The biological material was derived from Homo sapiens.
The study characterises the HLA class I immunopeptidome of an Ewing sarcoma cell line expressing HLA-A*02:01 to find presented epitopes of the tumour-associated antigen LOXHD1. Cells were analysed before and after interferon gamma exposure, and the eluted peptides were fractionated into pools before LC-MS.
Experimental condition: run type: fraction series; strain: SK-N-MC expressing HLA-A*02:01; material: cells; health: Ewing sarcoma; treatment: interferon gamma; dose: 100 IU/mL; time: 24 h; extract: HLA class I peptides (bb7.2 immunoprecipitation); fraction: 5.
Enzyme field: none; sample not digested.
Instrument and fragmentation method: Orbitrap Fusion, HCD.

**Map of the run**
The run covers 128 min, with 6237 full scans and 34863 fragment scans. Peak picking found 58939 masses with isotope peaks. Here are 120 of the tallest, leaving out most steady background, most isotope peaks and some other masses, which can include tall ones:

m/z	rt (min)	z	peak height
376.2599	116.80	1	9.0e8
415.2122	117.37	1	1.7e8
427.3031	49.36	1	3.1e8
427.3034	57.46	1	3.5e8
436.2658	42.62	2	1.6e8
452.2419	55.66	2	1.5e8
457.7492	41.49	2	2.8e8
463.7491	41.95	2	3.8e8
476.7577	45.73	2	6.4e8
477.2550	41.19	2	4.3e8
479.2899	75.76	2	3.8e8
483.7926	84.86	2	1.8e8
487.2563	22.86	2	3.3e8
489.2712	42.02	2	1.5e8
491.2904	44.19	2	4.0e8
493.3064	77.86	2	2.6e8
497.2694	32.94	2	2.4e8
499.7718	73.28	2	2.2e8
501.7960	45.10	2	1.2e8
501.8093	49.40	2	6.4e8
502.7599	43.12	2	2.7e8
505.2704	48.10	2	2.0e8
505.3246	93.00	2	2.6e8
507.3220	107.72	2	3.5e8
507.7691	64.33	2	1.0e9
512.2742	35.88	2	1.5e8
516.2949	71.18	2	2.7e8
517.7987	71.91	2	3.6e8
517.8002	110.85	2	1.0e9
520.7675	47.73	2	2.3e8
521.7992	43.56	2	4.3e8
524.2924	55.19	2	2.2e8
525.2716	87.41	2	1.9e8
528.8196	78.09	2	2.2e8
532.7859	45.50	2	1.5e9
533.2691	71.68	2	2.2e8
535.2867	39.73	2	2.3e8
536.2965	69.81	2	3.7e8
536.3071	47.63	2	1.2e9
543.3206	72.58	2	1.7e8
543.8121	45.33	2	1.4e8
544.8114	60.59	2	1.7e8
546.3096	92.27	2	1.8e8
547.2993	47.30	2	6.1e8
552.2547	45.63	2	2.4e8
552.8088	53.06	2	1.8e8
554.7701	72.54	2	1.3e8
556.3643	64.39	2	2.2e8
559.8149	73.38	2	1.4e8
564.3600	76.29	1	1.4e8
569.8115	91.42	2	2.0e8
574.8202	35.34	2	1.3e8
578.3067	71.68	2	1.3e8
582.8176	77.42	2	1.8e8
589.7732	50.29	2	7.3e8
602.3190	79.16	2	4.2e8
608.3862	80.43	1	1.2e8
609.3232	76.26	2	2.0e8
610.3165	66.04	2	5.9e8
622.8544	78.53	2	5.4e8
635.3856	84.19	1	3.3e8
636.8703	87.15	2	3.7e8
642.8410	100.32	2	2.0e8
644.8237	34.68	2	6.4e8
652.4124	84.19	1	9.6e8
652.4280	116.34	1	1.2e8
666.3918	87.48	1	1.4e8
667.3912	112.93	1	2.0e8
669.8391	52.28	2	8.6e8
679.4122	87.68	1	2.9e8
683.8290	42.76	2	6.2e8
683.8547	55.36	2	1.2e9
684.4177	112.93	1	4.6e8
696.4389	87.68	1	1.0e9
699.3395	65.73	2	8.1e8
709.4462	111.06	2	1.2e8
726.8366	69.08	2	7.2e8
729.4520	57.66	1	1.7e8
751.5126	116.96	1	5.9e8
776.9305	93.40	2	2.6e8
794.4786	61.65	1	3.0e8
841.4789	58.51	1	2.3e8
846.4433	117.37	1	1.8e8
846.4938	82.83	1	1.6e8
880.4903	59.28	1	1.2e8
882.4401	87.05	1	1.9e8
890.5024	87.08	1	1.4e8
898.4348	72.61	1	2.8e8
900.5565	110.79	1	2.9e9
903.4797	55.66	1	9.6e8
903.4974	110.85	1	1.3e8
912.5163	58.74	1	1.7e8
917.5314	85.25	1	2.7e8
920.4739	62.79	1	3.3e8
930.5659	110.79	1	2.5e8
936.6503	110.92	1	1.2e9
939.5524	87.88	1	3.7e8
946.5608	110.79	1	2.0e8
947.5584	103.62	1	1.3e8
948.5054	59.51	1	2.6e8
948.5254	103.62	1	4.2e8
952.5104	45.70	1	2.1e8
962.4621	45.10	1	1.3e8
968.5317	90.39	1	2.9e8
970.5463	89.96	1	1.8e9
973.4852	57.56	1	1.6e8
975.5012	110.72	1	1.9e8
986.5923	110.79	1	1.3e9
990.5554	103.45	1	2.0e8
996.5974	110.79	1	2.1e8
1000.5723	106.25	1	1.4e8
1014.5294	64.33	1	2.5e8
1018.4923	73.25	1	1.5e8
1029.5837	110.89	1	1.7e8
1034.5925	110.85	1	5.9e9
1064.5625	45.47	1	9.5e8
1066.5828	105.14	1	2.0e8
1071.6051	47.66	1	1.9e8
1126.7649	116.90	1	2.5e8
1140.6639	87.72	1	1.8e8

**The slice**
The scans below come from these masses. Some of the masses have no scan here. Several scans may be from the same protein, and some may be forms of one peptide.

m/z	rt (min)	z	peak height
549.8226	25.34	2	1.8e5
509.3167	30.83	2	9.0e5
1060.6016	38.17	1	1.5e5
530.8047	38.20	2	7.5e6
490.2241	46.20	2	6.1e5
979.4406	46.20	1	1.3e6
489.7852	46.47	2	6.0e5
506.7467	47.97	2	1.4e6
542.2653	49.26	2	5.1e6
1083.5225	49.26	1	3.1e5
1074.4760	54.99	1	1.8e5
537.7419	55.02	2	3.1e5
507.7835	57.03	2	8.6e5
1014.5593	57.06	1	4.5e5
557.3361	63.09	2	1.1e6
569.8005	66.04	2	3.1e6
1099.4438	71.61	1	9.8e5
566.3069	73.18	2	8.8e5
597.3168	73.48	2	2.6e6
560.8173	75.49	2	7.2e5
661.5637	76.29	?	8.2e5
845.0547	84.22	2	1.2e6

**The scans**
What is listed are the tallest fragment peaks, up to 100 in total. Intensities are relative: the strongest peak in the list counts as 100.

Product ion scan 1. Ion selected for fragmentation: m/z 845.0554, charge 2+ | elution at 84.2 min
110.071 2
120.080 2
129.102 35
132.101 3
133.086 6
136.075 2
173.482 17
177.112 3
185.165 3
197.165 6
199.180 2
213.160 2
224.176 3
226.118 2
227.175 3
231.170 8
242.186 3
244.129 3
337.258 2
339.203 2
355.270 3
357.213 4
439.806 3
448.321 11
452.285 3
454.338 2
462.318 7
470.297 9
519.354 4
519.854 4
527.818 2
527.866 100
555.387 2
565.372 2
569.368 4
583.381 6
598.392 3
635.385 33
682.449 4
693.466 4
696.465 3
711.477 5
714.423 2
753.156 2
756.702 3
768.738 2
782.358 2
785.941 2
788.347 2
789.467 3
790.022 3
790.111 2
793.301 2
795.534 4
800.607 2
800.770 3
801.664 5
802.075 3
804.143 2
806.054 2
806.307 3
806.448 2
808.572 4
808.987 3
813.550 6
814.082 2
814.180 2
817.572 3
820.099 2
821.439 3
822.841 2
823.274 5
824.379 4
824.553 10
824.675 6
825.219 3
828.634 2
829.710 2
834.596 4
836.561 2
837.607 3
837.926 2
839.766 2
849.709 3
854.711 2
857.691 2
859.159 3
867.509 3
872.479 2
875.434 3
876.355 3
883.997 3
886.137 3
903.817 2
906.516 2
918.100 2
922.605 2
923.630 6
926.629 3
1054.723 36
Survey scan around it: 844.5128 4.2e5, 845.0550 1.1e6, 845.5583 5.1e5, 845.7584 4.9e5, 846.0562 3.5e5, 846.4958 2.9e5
Peptide: no confident match

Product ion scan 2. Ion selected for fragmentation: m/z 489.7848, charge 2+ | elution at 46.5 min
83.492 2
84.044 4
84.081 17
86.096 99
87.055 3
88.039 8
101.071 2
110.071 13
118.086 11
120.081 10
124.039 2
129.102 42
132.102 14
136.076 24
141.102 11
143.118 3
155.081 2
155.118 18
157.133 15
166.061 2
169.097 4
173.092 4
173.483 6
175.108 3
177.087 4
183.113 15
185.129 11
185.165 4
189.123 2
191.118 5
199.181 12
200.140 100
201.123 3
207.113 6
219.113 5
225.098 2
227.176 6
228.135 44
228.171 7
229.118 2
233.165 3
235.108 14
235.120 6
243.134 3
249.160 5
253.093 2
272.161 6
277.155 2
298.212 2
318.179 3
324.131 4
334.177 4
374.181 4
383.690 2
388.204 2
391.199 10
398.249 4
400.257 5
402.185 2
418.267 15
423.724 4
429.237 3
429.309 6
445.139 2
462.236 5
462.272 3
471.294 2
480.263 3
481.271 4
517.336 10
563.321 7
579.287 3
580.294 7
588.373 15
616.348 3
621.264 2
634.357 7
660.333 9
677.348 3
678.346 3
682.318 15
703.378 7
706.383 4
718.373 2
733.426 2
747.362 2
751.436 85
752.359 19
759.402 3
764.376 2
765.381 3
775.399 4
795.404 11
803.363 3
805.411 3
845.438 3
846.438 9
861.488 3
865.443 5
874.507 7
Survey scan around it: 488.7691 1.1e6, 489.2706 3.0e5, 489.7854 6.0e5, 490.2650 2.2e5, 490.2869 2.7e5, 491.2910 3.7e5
Peptide: NIYAVKTAV (high)
Source protein: Pre-B-cell leukemia transcription factor 2 (PBX2, P40425)
Assignments:
200.140: a2+
86.096: imm L/I
751.436: y7+
228.135: b2+
136.076: imm Y
84.081: imm K-NH3
418.267: y4+
588.373: y6+
235.108: internal-YA
118.086: y1+
391.199: b3+
517.336: y5+
228.171: internal-VK
207.113: internal-YA-CO
272.161: y3-H2O+
249.160: internal-IY-CO
462.236: b4+
400.257: y4-H2O+
173.092: internal-TA
481.271: precursor-NH3++
334.177: internal-YAV
87.055: a1+
861.488: b8+
462.272: internal-YAVK
201.123: y4-NH3++
155.081: internal-TA-H2O
189.123: y2+
733.426: y7-H2O+
277.155: internal-IY

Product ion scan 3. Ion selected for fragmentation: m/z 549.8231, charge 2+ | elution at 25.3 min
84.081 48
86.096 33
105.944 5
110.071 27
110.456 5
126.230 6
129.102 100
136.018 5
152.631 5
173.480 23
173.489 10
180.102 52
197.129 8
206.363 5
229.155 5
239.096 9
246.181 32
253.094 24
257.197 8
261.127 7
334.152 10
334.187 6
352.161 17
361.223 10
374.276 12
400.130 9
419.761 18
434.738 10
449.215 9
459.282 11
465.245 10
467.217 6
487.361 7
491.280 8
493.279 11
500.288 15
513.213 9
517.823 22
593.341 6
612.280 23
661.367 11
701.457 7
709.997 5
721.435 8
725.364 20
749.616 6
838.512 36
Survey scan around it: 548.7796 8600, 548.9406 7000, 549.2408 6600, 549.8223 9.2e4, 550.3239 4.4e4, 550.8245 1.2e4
Peptide: IM(ox)HDVIKKV (high)
Source protein: Syntaxin-binding protein 1 (STXBP1, P61764)
Assignments:
84.081: imm K-NH3
838.512: y7+
86.096: imm L/I
246.181: y2+
110.071: imm H
612.280: b5+
517.823: precursor-CH4SO++
725.364: b6+
419.761: y7++
352.161: internal-HDV
374.276: y3+
661.367: b6-CH4SO+
493.279: y8++
465.245: internal-HDVI
513.213: b4+
400.130: internal-M(ox)HD
449.215: b4-CH4SO+
491.280: b8++
197.129: b2-CH4SO+
701.457: y6+
487.361: y4+
261.127: b2+
334.187: b3-CH4SO+
229.155: y2-NH3+

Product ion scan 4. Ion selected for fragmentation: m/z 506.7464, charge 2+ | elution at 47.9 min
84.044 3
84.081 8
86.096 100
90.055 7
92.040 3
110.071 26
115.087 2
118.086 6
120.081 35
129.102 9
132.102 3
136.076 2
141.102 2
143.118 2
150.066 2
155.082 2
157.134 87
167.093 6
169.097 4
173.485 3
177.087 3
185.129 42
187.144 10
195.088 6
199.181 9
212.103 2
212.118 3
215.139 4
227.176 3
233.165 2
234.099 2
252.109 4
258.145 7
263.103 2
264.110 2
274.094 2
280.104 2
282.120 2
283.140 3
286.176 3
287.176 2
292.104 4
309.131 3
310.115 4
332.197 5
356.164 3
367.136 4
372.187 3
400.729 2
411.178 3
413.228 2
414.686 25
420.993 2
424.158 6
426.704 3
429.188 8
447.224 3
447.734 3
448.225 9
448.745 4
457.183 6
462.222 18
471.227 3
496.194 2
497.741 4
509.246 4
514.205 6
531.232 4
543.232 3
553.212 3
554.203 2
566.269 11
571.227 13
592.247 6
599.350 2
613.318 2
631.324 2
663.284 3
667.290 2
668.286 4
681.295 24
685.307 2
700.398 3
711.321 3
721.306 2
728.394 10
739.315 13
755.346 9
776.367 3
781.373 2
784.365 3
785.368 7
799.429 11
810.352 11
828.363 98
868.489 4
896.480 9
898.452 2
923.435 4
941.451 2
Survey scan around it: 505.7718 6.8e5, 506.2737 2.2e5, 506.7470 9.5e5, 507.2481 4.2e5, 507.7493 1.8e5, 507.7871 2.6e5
Peptide: ALFDGHGGPAA (high)
Source protein: Protein phosphatase 1M (PPM1M, Q96MI6)
Assignments:
86.096: imm L/I
828.363: y9+
157.134: a2+
185.129: b2+
120.081: imm F
110.071: imm H
414.686: y9++
681.295: y8+
462.222: b10++
810.352: y9-H2O+
566.269: y7+
755.346: b8+
90.055: y1+
258.145: y3+
195.088: internal-GH
457.183: internal-FDGH
167.093: internal-GH-CO
332.197: b3+
367.136: internal-DGHG
923.435: b10+
252.109: internal-GHG
169.097: internal-PA
509.246: y6+
497.741: precursor-H2O++
310.115: internal-DGH
471.227: y10++
663.284: y8-H2O+
426.704: b9++
309.131: internal-GHGG
447.224: b4+
372.187: y5+
283.140: internal-GGPA
212.103: internal-GGP
141.102: internal-PA-CO
155.082: internal-GP
263.103: internal-FD
941.451: y10+

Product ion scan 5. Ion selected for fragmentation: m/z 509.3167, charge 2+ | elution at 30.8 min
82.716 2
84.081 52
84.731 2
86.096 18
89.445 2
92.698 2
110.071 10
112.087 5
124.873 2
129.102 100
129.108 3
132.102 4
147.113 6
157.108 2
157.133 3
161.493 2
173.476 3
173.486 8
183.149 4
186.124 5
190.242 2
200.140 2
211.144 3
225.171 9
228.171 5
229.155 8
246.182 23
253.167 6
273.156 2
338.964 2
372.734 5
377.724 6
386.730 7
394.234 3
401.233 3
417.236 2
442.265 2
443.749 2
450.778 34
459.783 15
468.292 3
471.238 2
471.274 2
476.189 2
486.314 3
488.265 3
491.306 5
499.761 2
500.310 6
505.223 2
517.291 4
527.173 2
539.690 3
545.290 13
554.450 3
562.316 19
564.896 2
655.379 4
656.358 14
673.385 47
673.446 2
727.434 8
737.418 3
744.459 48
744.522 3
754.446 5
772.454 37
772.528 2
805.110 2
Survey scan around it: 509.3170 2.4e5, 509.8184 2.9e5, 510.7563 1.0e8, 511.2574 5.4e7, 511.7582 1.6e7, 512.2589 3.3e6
Peptide: RLMSGKVKV (high)
Source protein: Heterogeneous nuclear ribonucleoprotein Q (SYNCRIP, O60506) (or a close relative)
Assignments:
84.081: imm K-NH3
744.459: a7+
673.385: b6+
772.454: b7+
450.778: b8++
246.182: y2+
86.096: imm L/I
656.358: b6-NH3+
545.290: b5+
229.155: y2-NH3+
386.730: b7++
500.310: precursor-H2O++
253.167: b2-NH3+
377.724: b7-H2O++
754.446: b7-H2O+
112.087: imm R-NH3
228.171: y2-H2O+
517.291: a5+
655.379: b6-H2O+
401.233: b3+
488.265: b4+
273.156: internal-SGK
471.238: b4-NH3+
442.265: b8-NH3++

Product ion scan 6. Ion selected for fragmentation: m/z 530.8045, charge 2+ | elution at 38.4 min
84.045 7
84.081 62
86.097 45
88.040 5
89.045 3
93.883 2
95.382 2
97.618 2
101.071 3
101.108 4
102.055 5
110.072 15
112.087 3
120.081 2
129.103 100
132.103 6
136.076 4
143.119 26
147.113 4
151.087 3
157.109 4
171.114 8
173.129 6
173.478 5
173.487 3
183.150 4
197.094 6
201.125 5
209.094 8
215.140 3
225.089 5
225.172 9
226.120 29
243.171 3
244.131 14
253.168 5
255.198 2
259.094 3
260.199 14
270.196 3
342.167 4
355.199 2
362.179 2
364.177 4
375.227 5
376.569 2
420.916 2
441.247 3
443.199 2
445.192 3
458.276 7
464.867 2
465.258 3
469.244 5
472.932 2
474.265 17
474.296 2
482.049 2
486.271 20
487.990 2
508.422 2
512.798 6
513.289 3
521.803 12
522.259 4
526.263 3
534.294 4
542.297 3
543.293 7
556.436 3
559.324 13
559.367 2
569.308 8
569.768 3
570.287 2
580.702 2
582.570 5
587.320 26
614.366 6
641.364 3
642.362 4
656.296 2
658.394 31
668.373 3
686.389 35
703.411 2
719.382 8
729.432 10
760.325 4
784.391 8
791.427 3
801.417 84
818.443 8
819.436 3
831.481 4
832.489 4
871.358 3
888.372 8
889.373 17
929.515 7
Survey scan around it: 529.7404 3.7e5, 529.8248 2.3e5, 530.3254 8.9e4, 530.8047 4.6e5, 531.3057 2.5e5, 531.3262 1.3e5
Peptide: RLSETVDKL (high)
Source protein: Liprin-alpha-3 (PPFIA3, O75145)
Assignments:
801.417: b7+
84.081: imm K-NH3
86.097: imm L/I
686.389: b6+
658.394: a6+
587.320: b5+
486.271: b4+
260.199: y2+
559.324: a5+
521.803: precursor-H2O++
784.391: b7-NH3+
569.308: b5-H2O+
84.045: imm E-H2O
929.515: b8+
458.276: a4+
132.103: y1+
375.227: y3+
102.055: imm E
253.168: b2-NH3+
469.244: b4-NH3+
88.040: imm D
101.108: imm K
243.171: y2-NH3+
112.087: imm R-NH3
668.373: b6-H2O+
465.258: b8++
270.196: b2+
791.427: y7+
570.287: b5-NH3+
474.296: y4+

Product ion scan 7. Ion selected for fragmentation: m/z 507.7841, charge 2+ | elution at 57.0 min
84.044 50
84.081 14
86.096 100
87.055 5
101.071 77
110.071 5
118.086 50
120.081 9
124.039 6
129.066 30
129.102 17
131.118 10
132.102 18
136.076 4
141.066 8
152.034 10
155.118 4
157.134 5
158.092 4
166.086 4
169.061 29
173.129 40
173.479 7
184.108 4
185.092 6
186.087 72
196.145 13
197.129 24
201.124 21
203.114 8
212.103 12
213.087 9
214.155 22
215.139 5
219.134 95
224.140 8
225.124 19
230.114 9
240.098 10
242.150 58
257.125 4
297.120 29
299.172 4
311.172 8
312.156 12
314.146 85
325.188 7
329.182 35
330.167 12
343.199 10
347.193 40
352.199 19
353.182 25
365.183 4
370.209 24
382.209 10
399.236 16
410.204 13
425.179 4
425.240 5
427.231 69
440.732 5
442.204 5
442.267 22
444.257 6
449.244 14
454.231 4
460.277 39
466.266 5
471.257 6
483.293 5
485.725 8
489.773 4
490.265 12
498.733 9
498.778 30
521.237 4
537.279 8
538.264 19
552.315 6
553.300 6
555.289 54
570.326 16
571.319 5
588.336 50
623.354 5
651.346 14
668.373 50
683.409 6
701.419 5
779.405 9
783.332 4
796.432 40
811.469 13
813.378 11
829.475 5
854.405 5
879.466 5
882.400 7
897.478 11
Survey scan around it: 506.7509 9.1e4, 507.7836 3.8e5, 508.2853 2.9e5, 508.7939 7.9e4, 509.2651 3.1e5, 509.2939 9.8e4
Peptide: GQQIQIQTV (high)
Source protein: Transcriptional regulator QRICH1 (QRICH1, Q2TAL8)
Assignments:
86.096: imm L/I
219.134: y2+
314.146: b3+
101.071: imm Q
186.087: b2+
427.231: b4+
242.150: internal-QI
555.289: b5+
84.044: imm Q-NH3
118.086: y1+
668.373: b6+
588.336: y5+
796.432: b7+
347.193: y3+
460.277: y4+
329.182: y3-H2O+
498.778: precursor-H2O++
297.120: b3-NH3+
169.061: b2-NH3+
370.209: internal-QQI
442.267: y4-H2O+
214.155: internal-QI-CO
201.124: y2-H2O+
538.264: b5-NH3+
399.236: a4+
570.326: y5-H2O+
651.346: b6-NH3+
811.469: y7-H2O+
410.204: b4-NH3+
330.167: y3-NH3+
212.103: internal-QT-H2O
897.478: b8+
343.199: internal-IQT
230.114: internal-QT
779.405: b7-NH3+
537.279: b5-H2O+
325.188: internal-IQT-H2O
471.257: internal-QIQT
683.409: y6-H2O+
879.466: b8-H2O+
701.419: y6+
483.293: internal-QIQI
829.475: y7+
257.125: internal-QQ
158.092: a2+

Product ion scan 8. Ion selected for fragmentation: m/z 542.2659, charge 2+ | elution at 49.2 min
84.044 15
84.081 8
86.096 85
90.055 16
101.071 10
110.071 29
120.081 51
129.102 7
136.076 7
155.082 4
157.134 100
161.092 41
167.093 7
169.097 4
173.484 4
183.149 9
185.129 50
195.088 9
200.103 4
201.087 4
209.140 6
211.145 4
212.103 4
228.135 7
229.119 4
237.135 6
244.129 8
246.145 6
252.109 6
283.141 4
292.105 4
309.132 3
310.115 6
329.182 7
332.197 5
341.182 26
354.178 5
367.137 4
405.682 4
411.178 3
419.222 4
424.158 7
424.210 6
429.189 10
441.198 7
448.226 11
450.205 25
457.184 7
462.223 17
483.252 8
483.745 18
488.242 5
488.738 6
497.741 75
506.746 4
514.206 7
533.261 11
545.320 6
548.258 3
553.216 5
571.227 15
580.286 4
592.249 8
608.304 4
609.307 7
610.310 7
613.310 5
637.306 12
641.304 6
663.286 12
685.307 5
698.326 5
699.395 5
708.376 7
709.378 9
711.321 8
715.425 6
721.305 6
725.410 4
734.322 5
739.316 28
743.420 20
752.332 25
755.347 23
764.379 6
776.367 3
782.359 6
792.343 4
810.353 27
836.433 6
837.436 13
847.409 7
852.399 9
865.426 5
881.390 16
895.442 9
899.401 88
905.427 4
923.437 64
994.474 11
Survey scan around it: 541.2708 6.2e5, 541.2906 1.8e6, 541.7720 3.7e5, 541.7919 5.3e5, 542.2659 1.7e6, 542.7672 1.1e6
Against scan 4, this peptide measures about 71.04 Da heavier. The peaks in common include that scan's b2+, b3+, b8+, b10+, b10++ and y1+. Moved by the same mass: that scan's y3+ to 329.182 (y4+ here), y6+ to 580.286 (y7+ here), y7+ to 637.306 (y8+ here), y8+ to 752.332 (y9+ here), y9+ to 899.401 (y10+ here).
Peptide: ALFDGHGGPAAA (high)
Source protein: Protein phosphatase 1M (PPM1M, Q96MI6)
Assignments:
157.134: a2+
899.401: y10+
86.096: imm L/I
497.741: b11++
923.437: b10+
120.081: imm F
185.129: b2+
161.092: y2+
110.071: imm H
752.332: y9+
450.205: y10++
755.347: b8+
462.223: b10++
881.390: y10-H2O+
90.055: y1+
637.306: y8+
994.474: b11+
533.261: precursor-H2O++
895.442: a10+
195.088: internal-GH
852.399: b9+
441.198: y10-H2O++
167.093: internal-GH-CO
329.182: y4+
457.184: internal-FDGH
310.115: internal-DGH
488.738: b11-H2O++
252.109: internal-GHG
641.304: b6+
698.326: b7+
734.322: y9-H2O+
613.310: a6+
332.197: b3+
905.427: b10-H2O+
155.082: internal-GP
367.137: internal-DGHG
169.097: internal-PA
212.103: internal-GGP
506.746: y11++
580.286: y7+
283.141: internal-GGPA
309.132: internal-GHGG

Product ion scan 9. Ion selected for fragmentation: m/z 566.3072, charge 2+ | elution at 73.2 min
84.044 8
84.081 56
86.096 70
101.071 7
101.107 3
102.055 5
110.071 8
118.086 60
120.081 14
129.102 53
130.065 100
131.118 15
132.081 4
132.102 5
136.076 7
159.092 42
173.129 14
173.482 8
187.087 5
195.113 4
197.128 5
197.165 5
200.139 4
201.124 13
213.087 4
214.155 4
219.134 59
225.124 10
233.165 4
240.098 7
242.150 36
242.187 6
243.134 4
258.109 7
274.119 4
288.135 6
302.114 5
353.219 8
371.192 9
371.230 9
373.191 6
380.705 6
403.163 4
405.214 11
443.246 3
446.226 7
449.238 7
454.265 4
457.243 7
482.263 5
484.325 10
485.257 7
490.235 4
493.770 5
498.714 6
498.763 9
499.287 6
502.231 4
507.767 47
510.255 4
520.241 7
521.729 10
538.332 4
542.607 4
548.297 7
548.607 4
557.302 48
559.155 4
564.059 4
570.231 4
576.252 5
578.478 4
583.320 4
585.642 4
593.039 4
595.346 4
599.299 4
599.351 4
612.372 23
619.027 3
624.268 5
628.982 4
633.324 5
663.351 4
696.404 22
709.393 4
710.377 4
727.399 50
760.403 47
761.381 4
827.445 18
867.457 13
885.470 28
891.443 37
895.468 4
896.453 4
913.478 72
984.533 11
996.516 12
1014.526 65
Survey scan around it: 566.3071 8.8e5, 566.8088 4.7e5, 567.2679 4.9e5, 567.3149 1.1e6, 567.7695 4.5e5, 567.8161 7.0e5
Peptide: KLEQLDWTV (high)
Source protein: Gem-associated protein 4 (GEMIN4, P57678)
Assignments:
913.478: b7+
86.096: imm L/I
1014.526: b8+
118.086: y1+
219.134: y2+
84.081: imm K-NH3
727.399: b6+
557.302: precursor-H2O++
507.767: b8++
159.092: imm W
242.150: internal-QL
612.372: b5+
201.124: y2-H2O+
996.516: b8-H2O+
405.214: y3+
225.124: internal-LE-H2O
498.763: b8-H2O++
371.230: b3+
371.192: internal-LEQ
84.044: imm E-H2O
353.219: b3-H2O+
520.241: y4+
457.243: b7++
258.109: internal-EQ
101.071: imm Q
240.098: internal-EQ-H2O
242.187: b2+
288.135: internal-WT
499.287: b4+
633.324: y5+
482.263: b4-NH3+
102.055: imm E
302.114: internal-DW
403.163: internal-DWT
895.468: b7-H2O+
709.393: b6-H2O+
502.231: y4-H2O+
761.381: y6+
214.155: internal-QL-CO
595.346: b5-NH3+
243.134: internal-LE
896.453: b7-NH3+
710.377: b6-NH3+
274.119: internal-DW-CO
101.107: a1+

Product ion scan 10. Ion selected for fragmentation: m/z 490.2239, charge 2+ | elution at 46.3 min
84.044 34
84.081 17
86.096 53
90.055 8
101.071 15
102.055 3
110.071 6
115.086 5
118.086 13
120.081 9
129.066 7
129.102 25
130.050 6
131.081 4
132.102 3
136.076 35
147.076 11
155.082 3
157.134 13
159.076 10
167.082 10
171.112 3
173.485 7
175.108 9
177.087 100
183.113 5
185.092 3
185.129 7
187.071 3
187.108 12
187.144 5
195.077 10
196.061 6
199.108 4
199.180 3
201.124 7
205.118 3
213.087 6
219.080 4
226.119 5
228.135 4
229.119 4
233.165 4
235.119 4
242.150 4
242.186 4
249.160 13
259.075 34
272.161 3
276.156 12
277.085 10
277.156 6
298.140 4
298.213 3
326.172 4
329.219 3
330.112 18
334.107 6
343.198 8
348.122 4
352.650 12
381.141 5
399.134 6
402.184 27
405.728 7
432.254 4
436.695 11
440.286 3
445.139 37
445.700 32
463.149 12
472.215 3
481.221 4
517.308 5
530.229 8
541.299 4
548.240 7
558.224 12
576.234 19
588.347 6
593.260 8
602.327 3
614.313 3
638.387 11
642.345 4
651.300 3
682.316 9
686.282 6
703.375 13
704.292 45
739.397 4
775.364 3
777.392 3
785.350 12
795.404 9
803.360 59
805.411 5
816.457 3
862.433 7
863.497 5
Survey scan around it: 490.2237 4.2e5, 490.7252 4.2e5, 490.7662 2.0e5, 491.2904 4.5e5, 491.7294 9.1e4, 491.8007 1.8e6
Peptide: EM(ox)ADIQVSA (high)
Source protein: Melanoma-associated antigen D1 (MAGED1, Q9Y5V3)
Assignments:
177.087: y2+
803.360: b7+
86.096: imm L/I
704.292: b6+
445.139: b4-H2O+
259.075: b2-H2O+
84.044: imm E-H2O
576.234: b5+
330.112: b3-H2O+
101.071: imm Q
276.156: y3+
463.149: b4+
785.350: b7-H2O+
187.108: internal-VS
558.224: b5-H2O+
277.085: b2+
159.076: y2-H2O+
90.055: y1+
548.240: a5+
201.124: internal-DI-CO
686.282: b6-H2O+
213.087: b2-CH4SO+
334.107: internal-M(ox)AD
481.221: precursor-H2O++
242.150: internal-IQ
228.135: internal-QV
348.122: b3+
219.080: internal-M(ox)A
229.119: internal-DI
775.364: a7+
102.055: a1+
187.071: internal-AD
614.313: y6-H2O+

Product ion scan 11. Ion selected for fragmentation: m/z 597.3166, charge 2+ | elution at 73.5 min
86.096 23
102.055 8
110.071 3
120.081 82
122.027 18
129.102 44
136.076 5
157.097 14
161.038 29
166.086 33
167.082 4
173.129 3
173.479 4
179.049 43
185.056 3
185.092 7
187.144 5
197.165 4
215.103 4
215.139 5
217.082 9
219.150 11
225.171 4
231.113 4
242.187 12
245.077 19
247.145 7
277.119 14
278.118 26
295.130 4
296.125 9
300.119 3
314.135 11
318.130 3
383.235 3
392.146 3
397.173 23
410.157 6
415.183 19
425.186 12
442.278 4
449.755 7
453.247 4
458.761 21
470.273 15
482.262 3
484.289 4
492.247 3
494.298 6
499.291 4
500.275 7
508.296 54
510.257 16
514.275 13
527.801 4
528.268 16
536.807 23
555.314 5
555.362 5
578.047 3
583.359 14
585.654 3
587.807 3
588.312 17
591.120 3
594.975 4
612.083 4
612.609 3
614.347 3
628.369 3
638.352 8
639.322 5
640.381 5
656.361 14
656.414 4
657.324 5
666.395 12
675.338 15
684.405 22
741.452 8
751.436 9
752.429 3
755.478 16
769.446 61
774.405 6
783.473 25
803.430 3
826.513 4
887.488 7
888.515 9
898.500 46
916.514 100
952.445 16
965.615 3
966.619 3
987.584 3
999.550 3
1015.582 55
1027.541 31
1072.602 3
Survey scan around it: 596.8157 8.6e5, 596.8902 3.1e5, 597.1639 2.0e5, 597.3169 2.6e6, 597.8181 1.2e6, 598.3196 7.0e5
Peptide: KLPSETIFVGC (high)
Source protein: Gem-associated protein 4 (GEMIN4, P57678)
Assignments:
916.514: b8+
120.081: imm F
769.446: b7+
1015.582: b9+
508.296: b9++
898.500: b8-H2O+
129.102: internal-VG-CO
179.049: y2+
161.038: y2-H2O+
278.118: y3+
86.096: imm L/I
536.807: b10++
458.761: b8++
415.183: internal-PSET
122.027: y1+
588.312: precursor-H2O++
952.445: y9+
528.268: internal-PSETI
675.338: internal-PSETIF
157.097: internal-VG
656.361: b6+
425.186: y4+
242.187: b2+
314.135: internal-PSE
219.150: internal-FV-CO
888.515: a8+
217.082: internal-SE
751.436: b7-H2O+
296.125: internal-PSE-H2O
102.055: imm E
741.452: a7+
638.352: b6-H2O+
247.145: internal-FV
185.092: internal-PS
449.755: b8-H2O++
187.144: internal-TI-CO
639.322: y6+
555.314: b5+
215.139: internal-TI
499.291: b9-H2O++
527.801: b10-H2O++
167.082: internal-PS-H2O
628.369: a6+
318.130: internal-SET
1072.602: b10+
987.584: a9+
300.119: internal-SET-H2O

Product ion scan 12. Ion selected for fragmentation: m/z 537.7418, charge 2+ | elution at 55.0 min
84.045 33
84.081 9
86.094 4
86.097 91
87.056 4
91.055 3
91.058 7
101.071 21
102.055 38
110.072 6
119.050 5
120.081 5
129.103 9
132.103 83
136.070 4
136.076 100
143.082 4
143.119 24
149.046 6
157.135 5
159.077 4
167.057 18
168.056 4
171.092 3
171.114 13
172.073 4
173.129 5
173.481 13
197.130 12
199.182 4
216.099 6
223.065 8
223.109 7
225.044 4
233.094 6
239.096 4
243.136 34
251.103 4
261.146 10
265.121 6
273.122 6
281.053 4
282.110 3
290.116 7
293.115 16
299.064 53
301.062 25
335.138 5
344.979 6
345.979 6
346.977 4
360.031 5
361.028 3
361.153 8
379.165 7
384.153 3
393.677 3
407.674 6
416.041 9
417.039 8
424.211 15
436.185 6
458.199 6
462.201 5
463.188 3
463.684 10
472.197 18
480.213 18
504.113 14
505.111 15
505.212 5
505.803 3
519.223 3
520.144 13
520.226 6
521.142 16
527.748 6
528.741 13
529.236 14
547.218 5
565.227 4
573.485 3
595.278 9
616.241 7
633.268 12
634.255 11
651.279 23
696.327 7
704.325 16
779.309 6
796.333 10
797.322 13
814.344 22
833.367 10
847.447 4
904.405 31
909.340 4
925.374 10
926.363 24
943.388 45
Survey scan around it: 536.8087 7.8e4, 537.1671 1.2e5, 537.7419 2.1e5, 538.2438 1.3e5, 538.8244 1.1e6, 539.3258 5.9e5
Peptide: YSQTGNYEL (high)
Source protein: Dolichyl-diphosphooligosaccharide--protein glycosyltransferase 48 kDa subunit (DDOST, P39656)
Assignments:
136.076: imm Y
86.097: imm L/I
132.103: y1+
943.388: b8+
102.055: imm E
243.136: y2-H2O+
84.045: imm E-H2O
926.363: b8-NH3+
651.279: b6+
814.344: b7+
101.071: imm Q
480.213: b4+
293.115: internal-YE
424.211: y3+
529.236: precursor-NH3++
528.741: precursor-H2O++
797.322: b7-NH3+
633.268: b6-H2O+
634.255: b6-NH3+
796.333: b7-H2O+
925.374: b8-H2O+
261.146: y2+
595.278: y5+
361.153: b3-H2O+
379.165: b3+
696.327: y6+
223.109: a2+
265.121: internal-YE-CO
273.122: internal-TGN
216.099: internal-SQ
436.185: internal-TGNY
233.094: b2-H2O+
335.138: internal-GNY
462.201: b4-H2O+
87.056: imm N
251.103: b2+
159.077: internal-TG
172.073: internal-GN
519.223: b5-H2O+
463.188: b4-NH3+

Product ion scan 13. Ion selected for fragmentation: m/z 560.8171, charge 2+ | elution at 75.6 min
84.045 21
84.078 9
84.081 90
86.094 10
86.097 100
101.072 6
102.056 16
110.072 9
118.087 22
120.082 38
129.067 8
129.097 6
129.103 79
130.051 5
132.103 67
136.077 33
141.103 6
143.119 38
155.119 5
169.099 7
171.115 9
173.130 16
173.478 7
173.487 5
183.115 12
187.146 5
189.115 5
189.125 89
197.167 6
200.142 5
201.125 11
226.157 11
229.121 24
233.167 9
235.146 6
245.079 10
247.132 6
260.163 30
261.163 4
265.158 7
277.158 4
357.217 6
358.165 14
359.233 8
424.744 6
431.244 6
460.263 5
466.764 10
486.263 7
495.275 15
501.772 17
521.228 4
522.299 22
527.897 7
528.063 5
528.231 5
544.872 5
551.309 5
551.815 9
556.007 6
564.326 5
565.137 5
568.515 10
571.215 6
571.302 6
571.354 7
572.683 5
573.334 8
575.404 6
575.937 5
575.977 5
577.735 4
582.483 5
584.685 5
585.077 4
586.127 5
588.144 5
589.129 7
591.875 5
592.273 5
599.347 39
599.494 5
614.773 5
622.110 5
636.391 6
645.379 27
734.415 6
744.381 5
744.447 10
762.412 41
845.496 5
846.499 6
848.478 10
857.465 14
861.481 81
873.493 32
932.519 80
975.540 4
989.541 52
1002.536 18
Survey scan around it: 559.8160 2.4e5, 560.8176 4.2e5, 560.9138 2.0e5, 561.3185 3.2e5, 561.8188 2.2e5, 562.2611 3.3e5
Peptide: KLDEIYVAGL (high)
Source protein: Heterogeneous nuclear ribonucleoprotein Q (SYNCRIP, O60506)
Assignments:
86.097: imm L/I
84.081: imm K-NH3
189.125: y2+
861.481: b7+
932.519: b8+
132.103: y1+
989.541: b9+
762.412: b6+
599.347: b5+
136.077: imm Y
260.163: y3+
229.121: internal-LD
522.299: y5+
84.045: imm E-H2O
102.056: imm E
495.275: b9++
358.165: internal-LDE
201.125: internal-LD-CO
245.079: internal-DE
466.764: b8++
171.115: y2-H2O+
551.815: precursor-H2O++
129.067: internal-AG
359.233: y4+
571.354: a5+
486.263: b4+
734.415: a6+
431.244: b7++
101.072: internal-AG-CO
357.217: b3+
277.158: internal-IY
521.228: internal-DEIY

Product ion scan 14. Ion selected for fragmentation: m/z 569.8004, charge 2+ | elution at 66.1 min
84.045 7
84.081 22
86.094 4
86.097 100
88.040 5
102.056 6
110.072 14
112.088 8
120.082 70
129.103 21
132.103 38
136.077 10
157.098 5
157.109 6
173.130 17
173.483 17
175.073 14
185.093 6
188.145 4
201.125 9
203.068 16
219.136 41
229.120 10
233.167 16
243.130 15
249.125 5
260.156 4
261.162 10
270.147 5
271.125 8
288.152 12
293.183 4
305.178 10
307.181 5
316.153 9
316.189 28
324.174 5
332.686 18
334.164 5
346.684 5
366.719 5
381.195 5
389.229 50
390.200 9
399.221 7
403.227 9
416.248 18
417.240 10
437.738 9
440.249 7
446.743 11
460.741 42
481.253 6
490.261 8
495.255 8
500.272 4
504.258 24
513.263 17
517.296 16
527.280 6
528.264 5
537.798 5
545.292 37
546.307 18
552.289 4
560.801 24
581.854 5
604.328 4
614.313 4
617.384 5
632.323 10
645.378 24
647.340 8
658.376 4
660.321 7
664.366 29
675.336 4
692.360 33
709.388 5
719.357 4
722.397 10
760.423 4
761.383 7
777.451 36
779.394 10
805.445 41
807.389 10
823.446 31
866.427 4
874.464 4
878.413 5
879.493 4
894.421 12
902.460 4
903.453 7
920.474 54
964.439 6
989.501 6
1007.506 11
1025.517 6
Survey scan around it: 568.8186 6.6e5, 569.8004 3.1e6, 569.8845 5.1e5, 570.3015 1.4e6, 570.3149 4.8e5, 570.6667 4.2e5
Peptide: RMKEFLDSL (high)
Source protein: Transcriptional regulator QRICH1 (QRICH1, Q2TAL8)
Assignments:
86.097: imm L/I
120.082: imm F
920.474: b7+
460.741: b7++
805.445: b6+
219.136: y2+
132.103: y1+
545.292: b4+
777.451: a6+
692.360: b5+
664.366: a5+
560.801: precursor-H2O++
504.258: b8++
84.081: imm K-NH3
416.248: b3+
233.167: internal-FL-CO
203.068: internal-DS
517.296: a4+
175.073: internal-DS-CO
288.152: b2+
1007.506: b8+
261.162: internal-FL
229.120: internal-LD
201.125: y2-H2O+
316.153: y3-H2O+
403.227: b6++
271.125: b2-NH3+
495.255: b8-H2O++
112.088: imm R-NH3
903.453: b7-NH3+
399.221: b3-NH3+
84.045: imm E-H2O
527.280: b4-H2O+
102.056: imm E
989.501: b8-H2O+
88.040: imm D
334.164: y3+
528.264: b4-NH3+
346.684: b5++
675.336: b5-NH3+
260.156: a2+
902.460: b7-H2O+

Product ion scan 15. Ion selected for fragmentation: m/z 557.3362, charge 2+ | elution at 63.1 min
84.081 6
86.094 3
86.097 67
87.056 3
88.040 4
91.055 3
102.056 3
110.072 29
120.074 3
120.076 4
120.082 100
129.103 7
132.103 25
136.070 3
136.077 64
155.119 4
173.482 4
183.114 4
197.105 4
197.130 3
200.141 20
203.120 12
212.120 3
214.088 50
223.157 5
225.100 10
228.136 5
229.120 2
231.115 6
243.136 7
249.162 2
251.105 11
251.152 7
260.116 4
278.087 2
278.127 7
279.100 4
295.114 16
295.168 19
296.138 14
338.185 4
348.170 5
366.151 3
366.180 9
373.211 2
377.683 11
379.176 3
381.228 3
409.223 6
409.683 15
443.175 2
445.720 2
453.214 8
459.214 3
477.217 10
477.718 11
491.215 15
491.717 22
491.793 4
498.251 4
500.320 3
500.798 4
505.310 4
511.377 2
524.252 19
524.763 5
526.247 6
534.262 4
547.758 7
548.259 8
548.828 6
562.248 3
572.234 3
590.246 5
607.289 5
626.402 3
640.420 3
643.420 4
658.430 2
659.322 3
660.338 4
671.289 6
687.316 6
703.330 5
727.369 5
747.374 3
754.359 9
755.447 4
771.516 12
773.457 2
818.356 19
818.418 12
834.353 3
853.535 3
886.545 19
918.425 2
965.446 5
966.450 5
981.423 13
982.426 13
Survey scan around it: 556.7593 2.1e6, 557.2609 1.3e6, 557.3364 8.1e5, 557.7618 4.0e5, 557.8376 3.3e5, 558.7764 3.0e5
Peptide: NLDKRLLEL (high)
Source protein: eIF5-mimic protein 1 (BZW2, Q9Y6E2)
Assignments:
86.097: imm L/I
132.103: y1+
200.141: a2+
886.545: y7+
771.516: y6+
243.136: y2-H2O+
548.828: precursor-NH3++
84.081: imm K-NH3
228.136: b2+
643.420: y5+
88.040: imm D
491.793: b8++
853.535: b7+
500.320: y8++
87.056: a1+
102.056: imm E
Apparently also in the isolation window: FM(ox)ASHLDYL, charge 2, m/z 556.76; its peaks: b2+ 295.114, y2+ 295.168, b3+ 366.151, b5+ 590.246, y5+ 660.338, b6+ 703.330, y6+ 747.374, b7+ 818.356, y7+ 818.418, y8+ 965.446, b8+ 981.423

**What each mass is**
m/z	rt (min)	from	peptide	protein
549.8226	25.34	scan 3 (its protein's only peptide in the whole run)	IM(ox)HDVIKKV	STXBP1 (rests on one peptide)
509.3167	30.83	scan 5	RLMSGKVKV	SYNCRIP (or a close relative)
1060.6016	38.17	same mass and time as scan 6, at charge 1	RLSETVDKL	PPFIA3
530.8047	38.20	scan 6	RLSETVDKL	PPFIA3
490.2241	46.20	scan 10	EM(ox)ADIQVSA	MAGED1
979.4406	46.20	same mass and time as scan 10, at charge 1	EM(ox)ADIQVSA	MAGED1
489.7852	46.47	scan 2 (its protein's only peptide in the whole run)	NIYAVKTAV	PBX2 (rests on one peptide)
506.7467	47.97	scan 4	ALFDGHGGPAA	PPM1M
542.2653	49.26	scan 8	ALFDGHGGPAAA	PPM1M
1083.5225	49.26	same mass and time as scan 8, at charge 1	ALFDGHGGPAAA	PPM1M
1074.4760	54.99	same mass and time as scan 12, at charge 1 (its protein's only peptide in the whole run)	YSQTGNYEL	DDOST (rests on one peptide)
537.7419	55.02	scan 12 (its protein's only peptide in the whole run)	YSQTGNYEL	DDOST (rests on one peptide)
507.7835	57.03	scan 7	GQQIQIQTV	QRICH1
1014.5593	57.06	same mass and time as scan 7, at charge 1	GQQIQIQTV	QRICH1
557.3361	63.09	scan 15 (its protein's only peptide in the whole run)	NLDKRLLEL	BZW2 (rests on one peptide)
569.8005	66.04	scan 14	RMKEFLDSL	QRICH1
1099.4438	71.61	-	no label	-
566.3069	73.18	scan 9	KLEQLDWTV	GEMIN4
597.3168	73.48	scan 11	KLPSETIFVGC	GEMIN4
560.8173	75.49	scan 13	KLDEIYVAGL	SYNCRIP
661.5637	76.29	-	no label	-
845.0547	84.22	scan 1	no label	-

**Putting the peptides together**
- Scans 4 and 8: 2 peptides of Protein phosphatase 1M (PPM1M, Q96MI6). These scans cover residues 122-133 of its 459 residues.
- Scans 5 and 13: 2 peptides of Heterogeneous nuclear ribonucleoprotein Q (SYNCRIP, O60506). These scans cover residues 42-51 and 305-313 of its 623 residues. 1 of the peptides could also come from a close relative.
- Scans 7 and 14: 2 peptides of Transcriptional regulator QRICH1 (QRICH1, Q2TAL8). These scans cover residues 26-34 and 208-216 of its 776 residues.
- Scans 9 and 11: 2 peptides of Gem-associated protein 4 (GEMIN4, P57678). These scans cover residues 307-317 and 762-770 of its 1058 residues.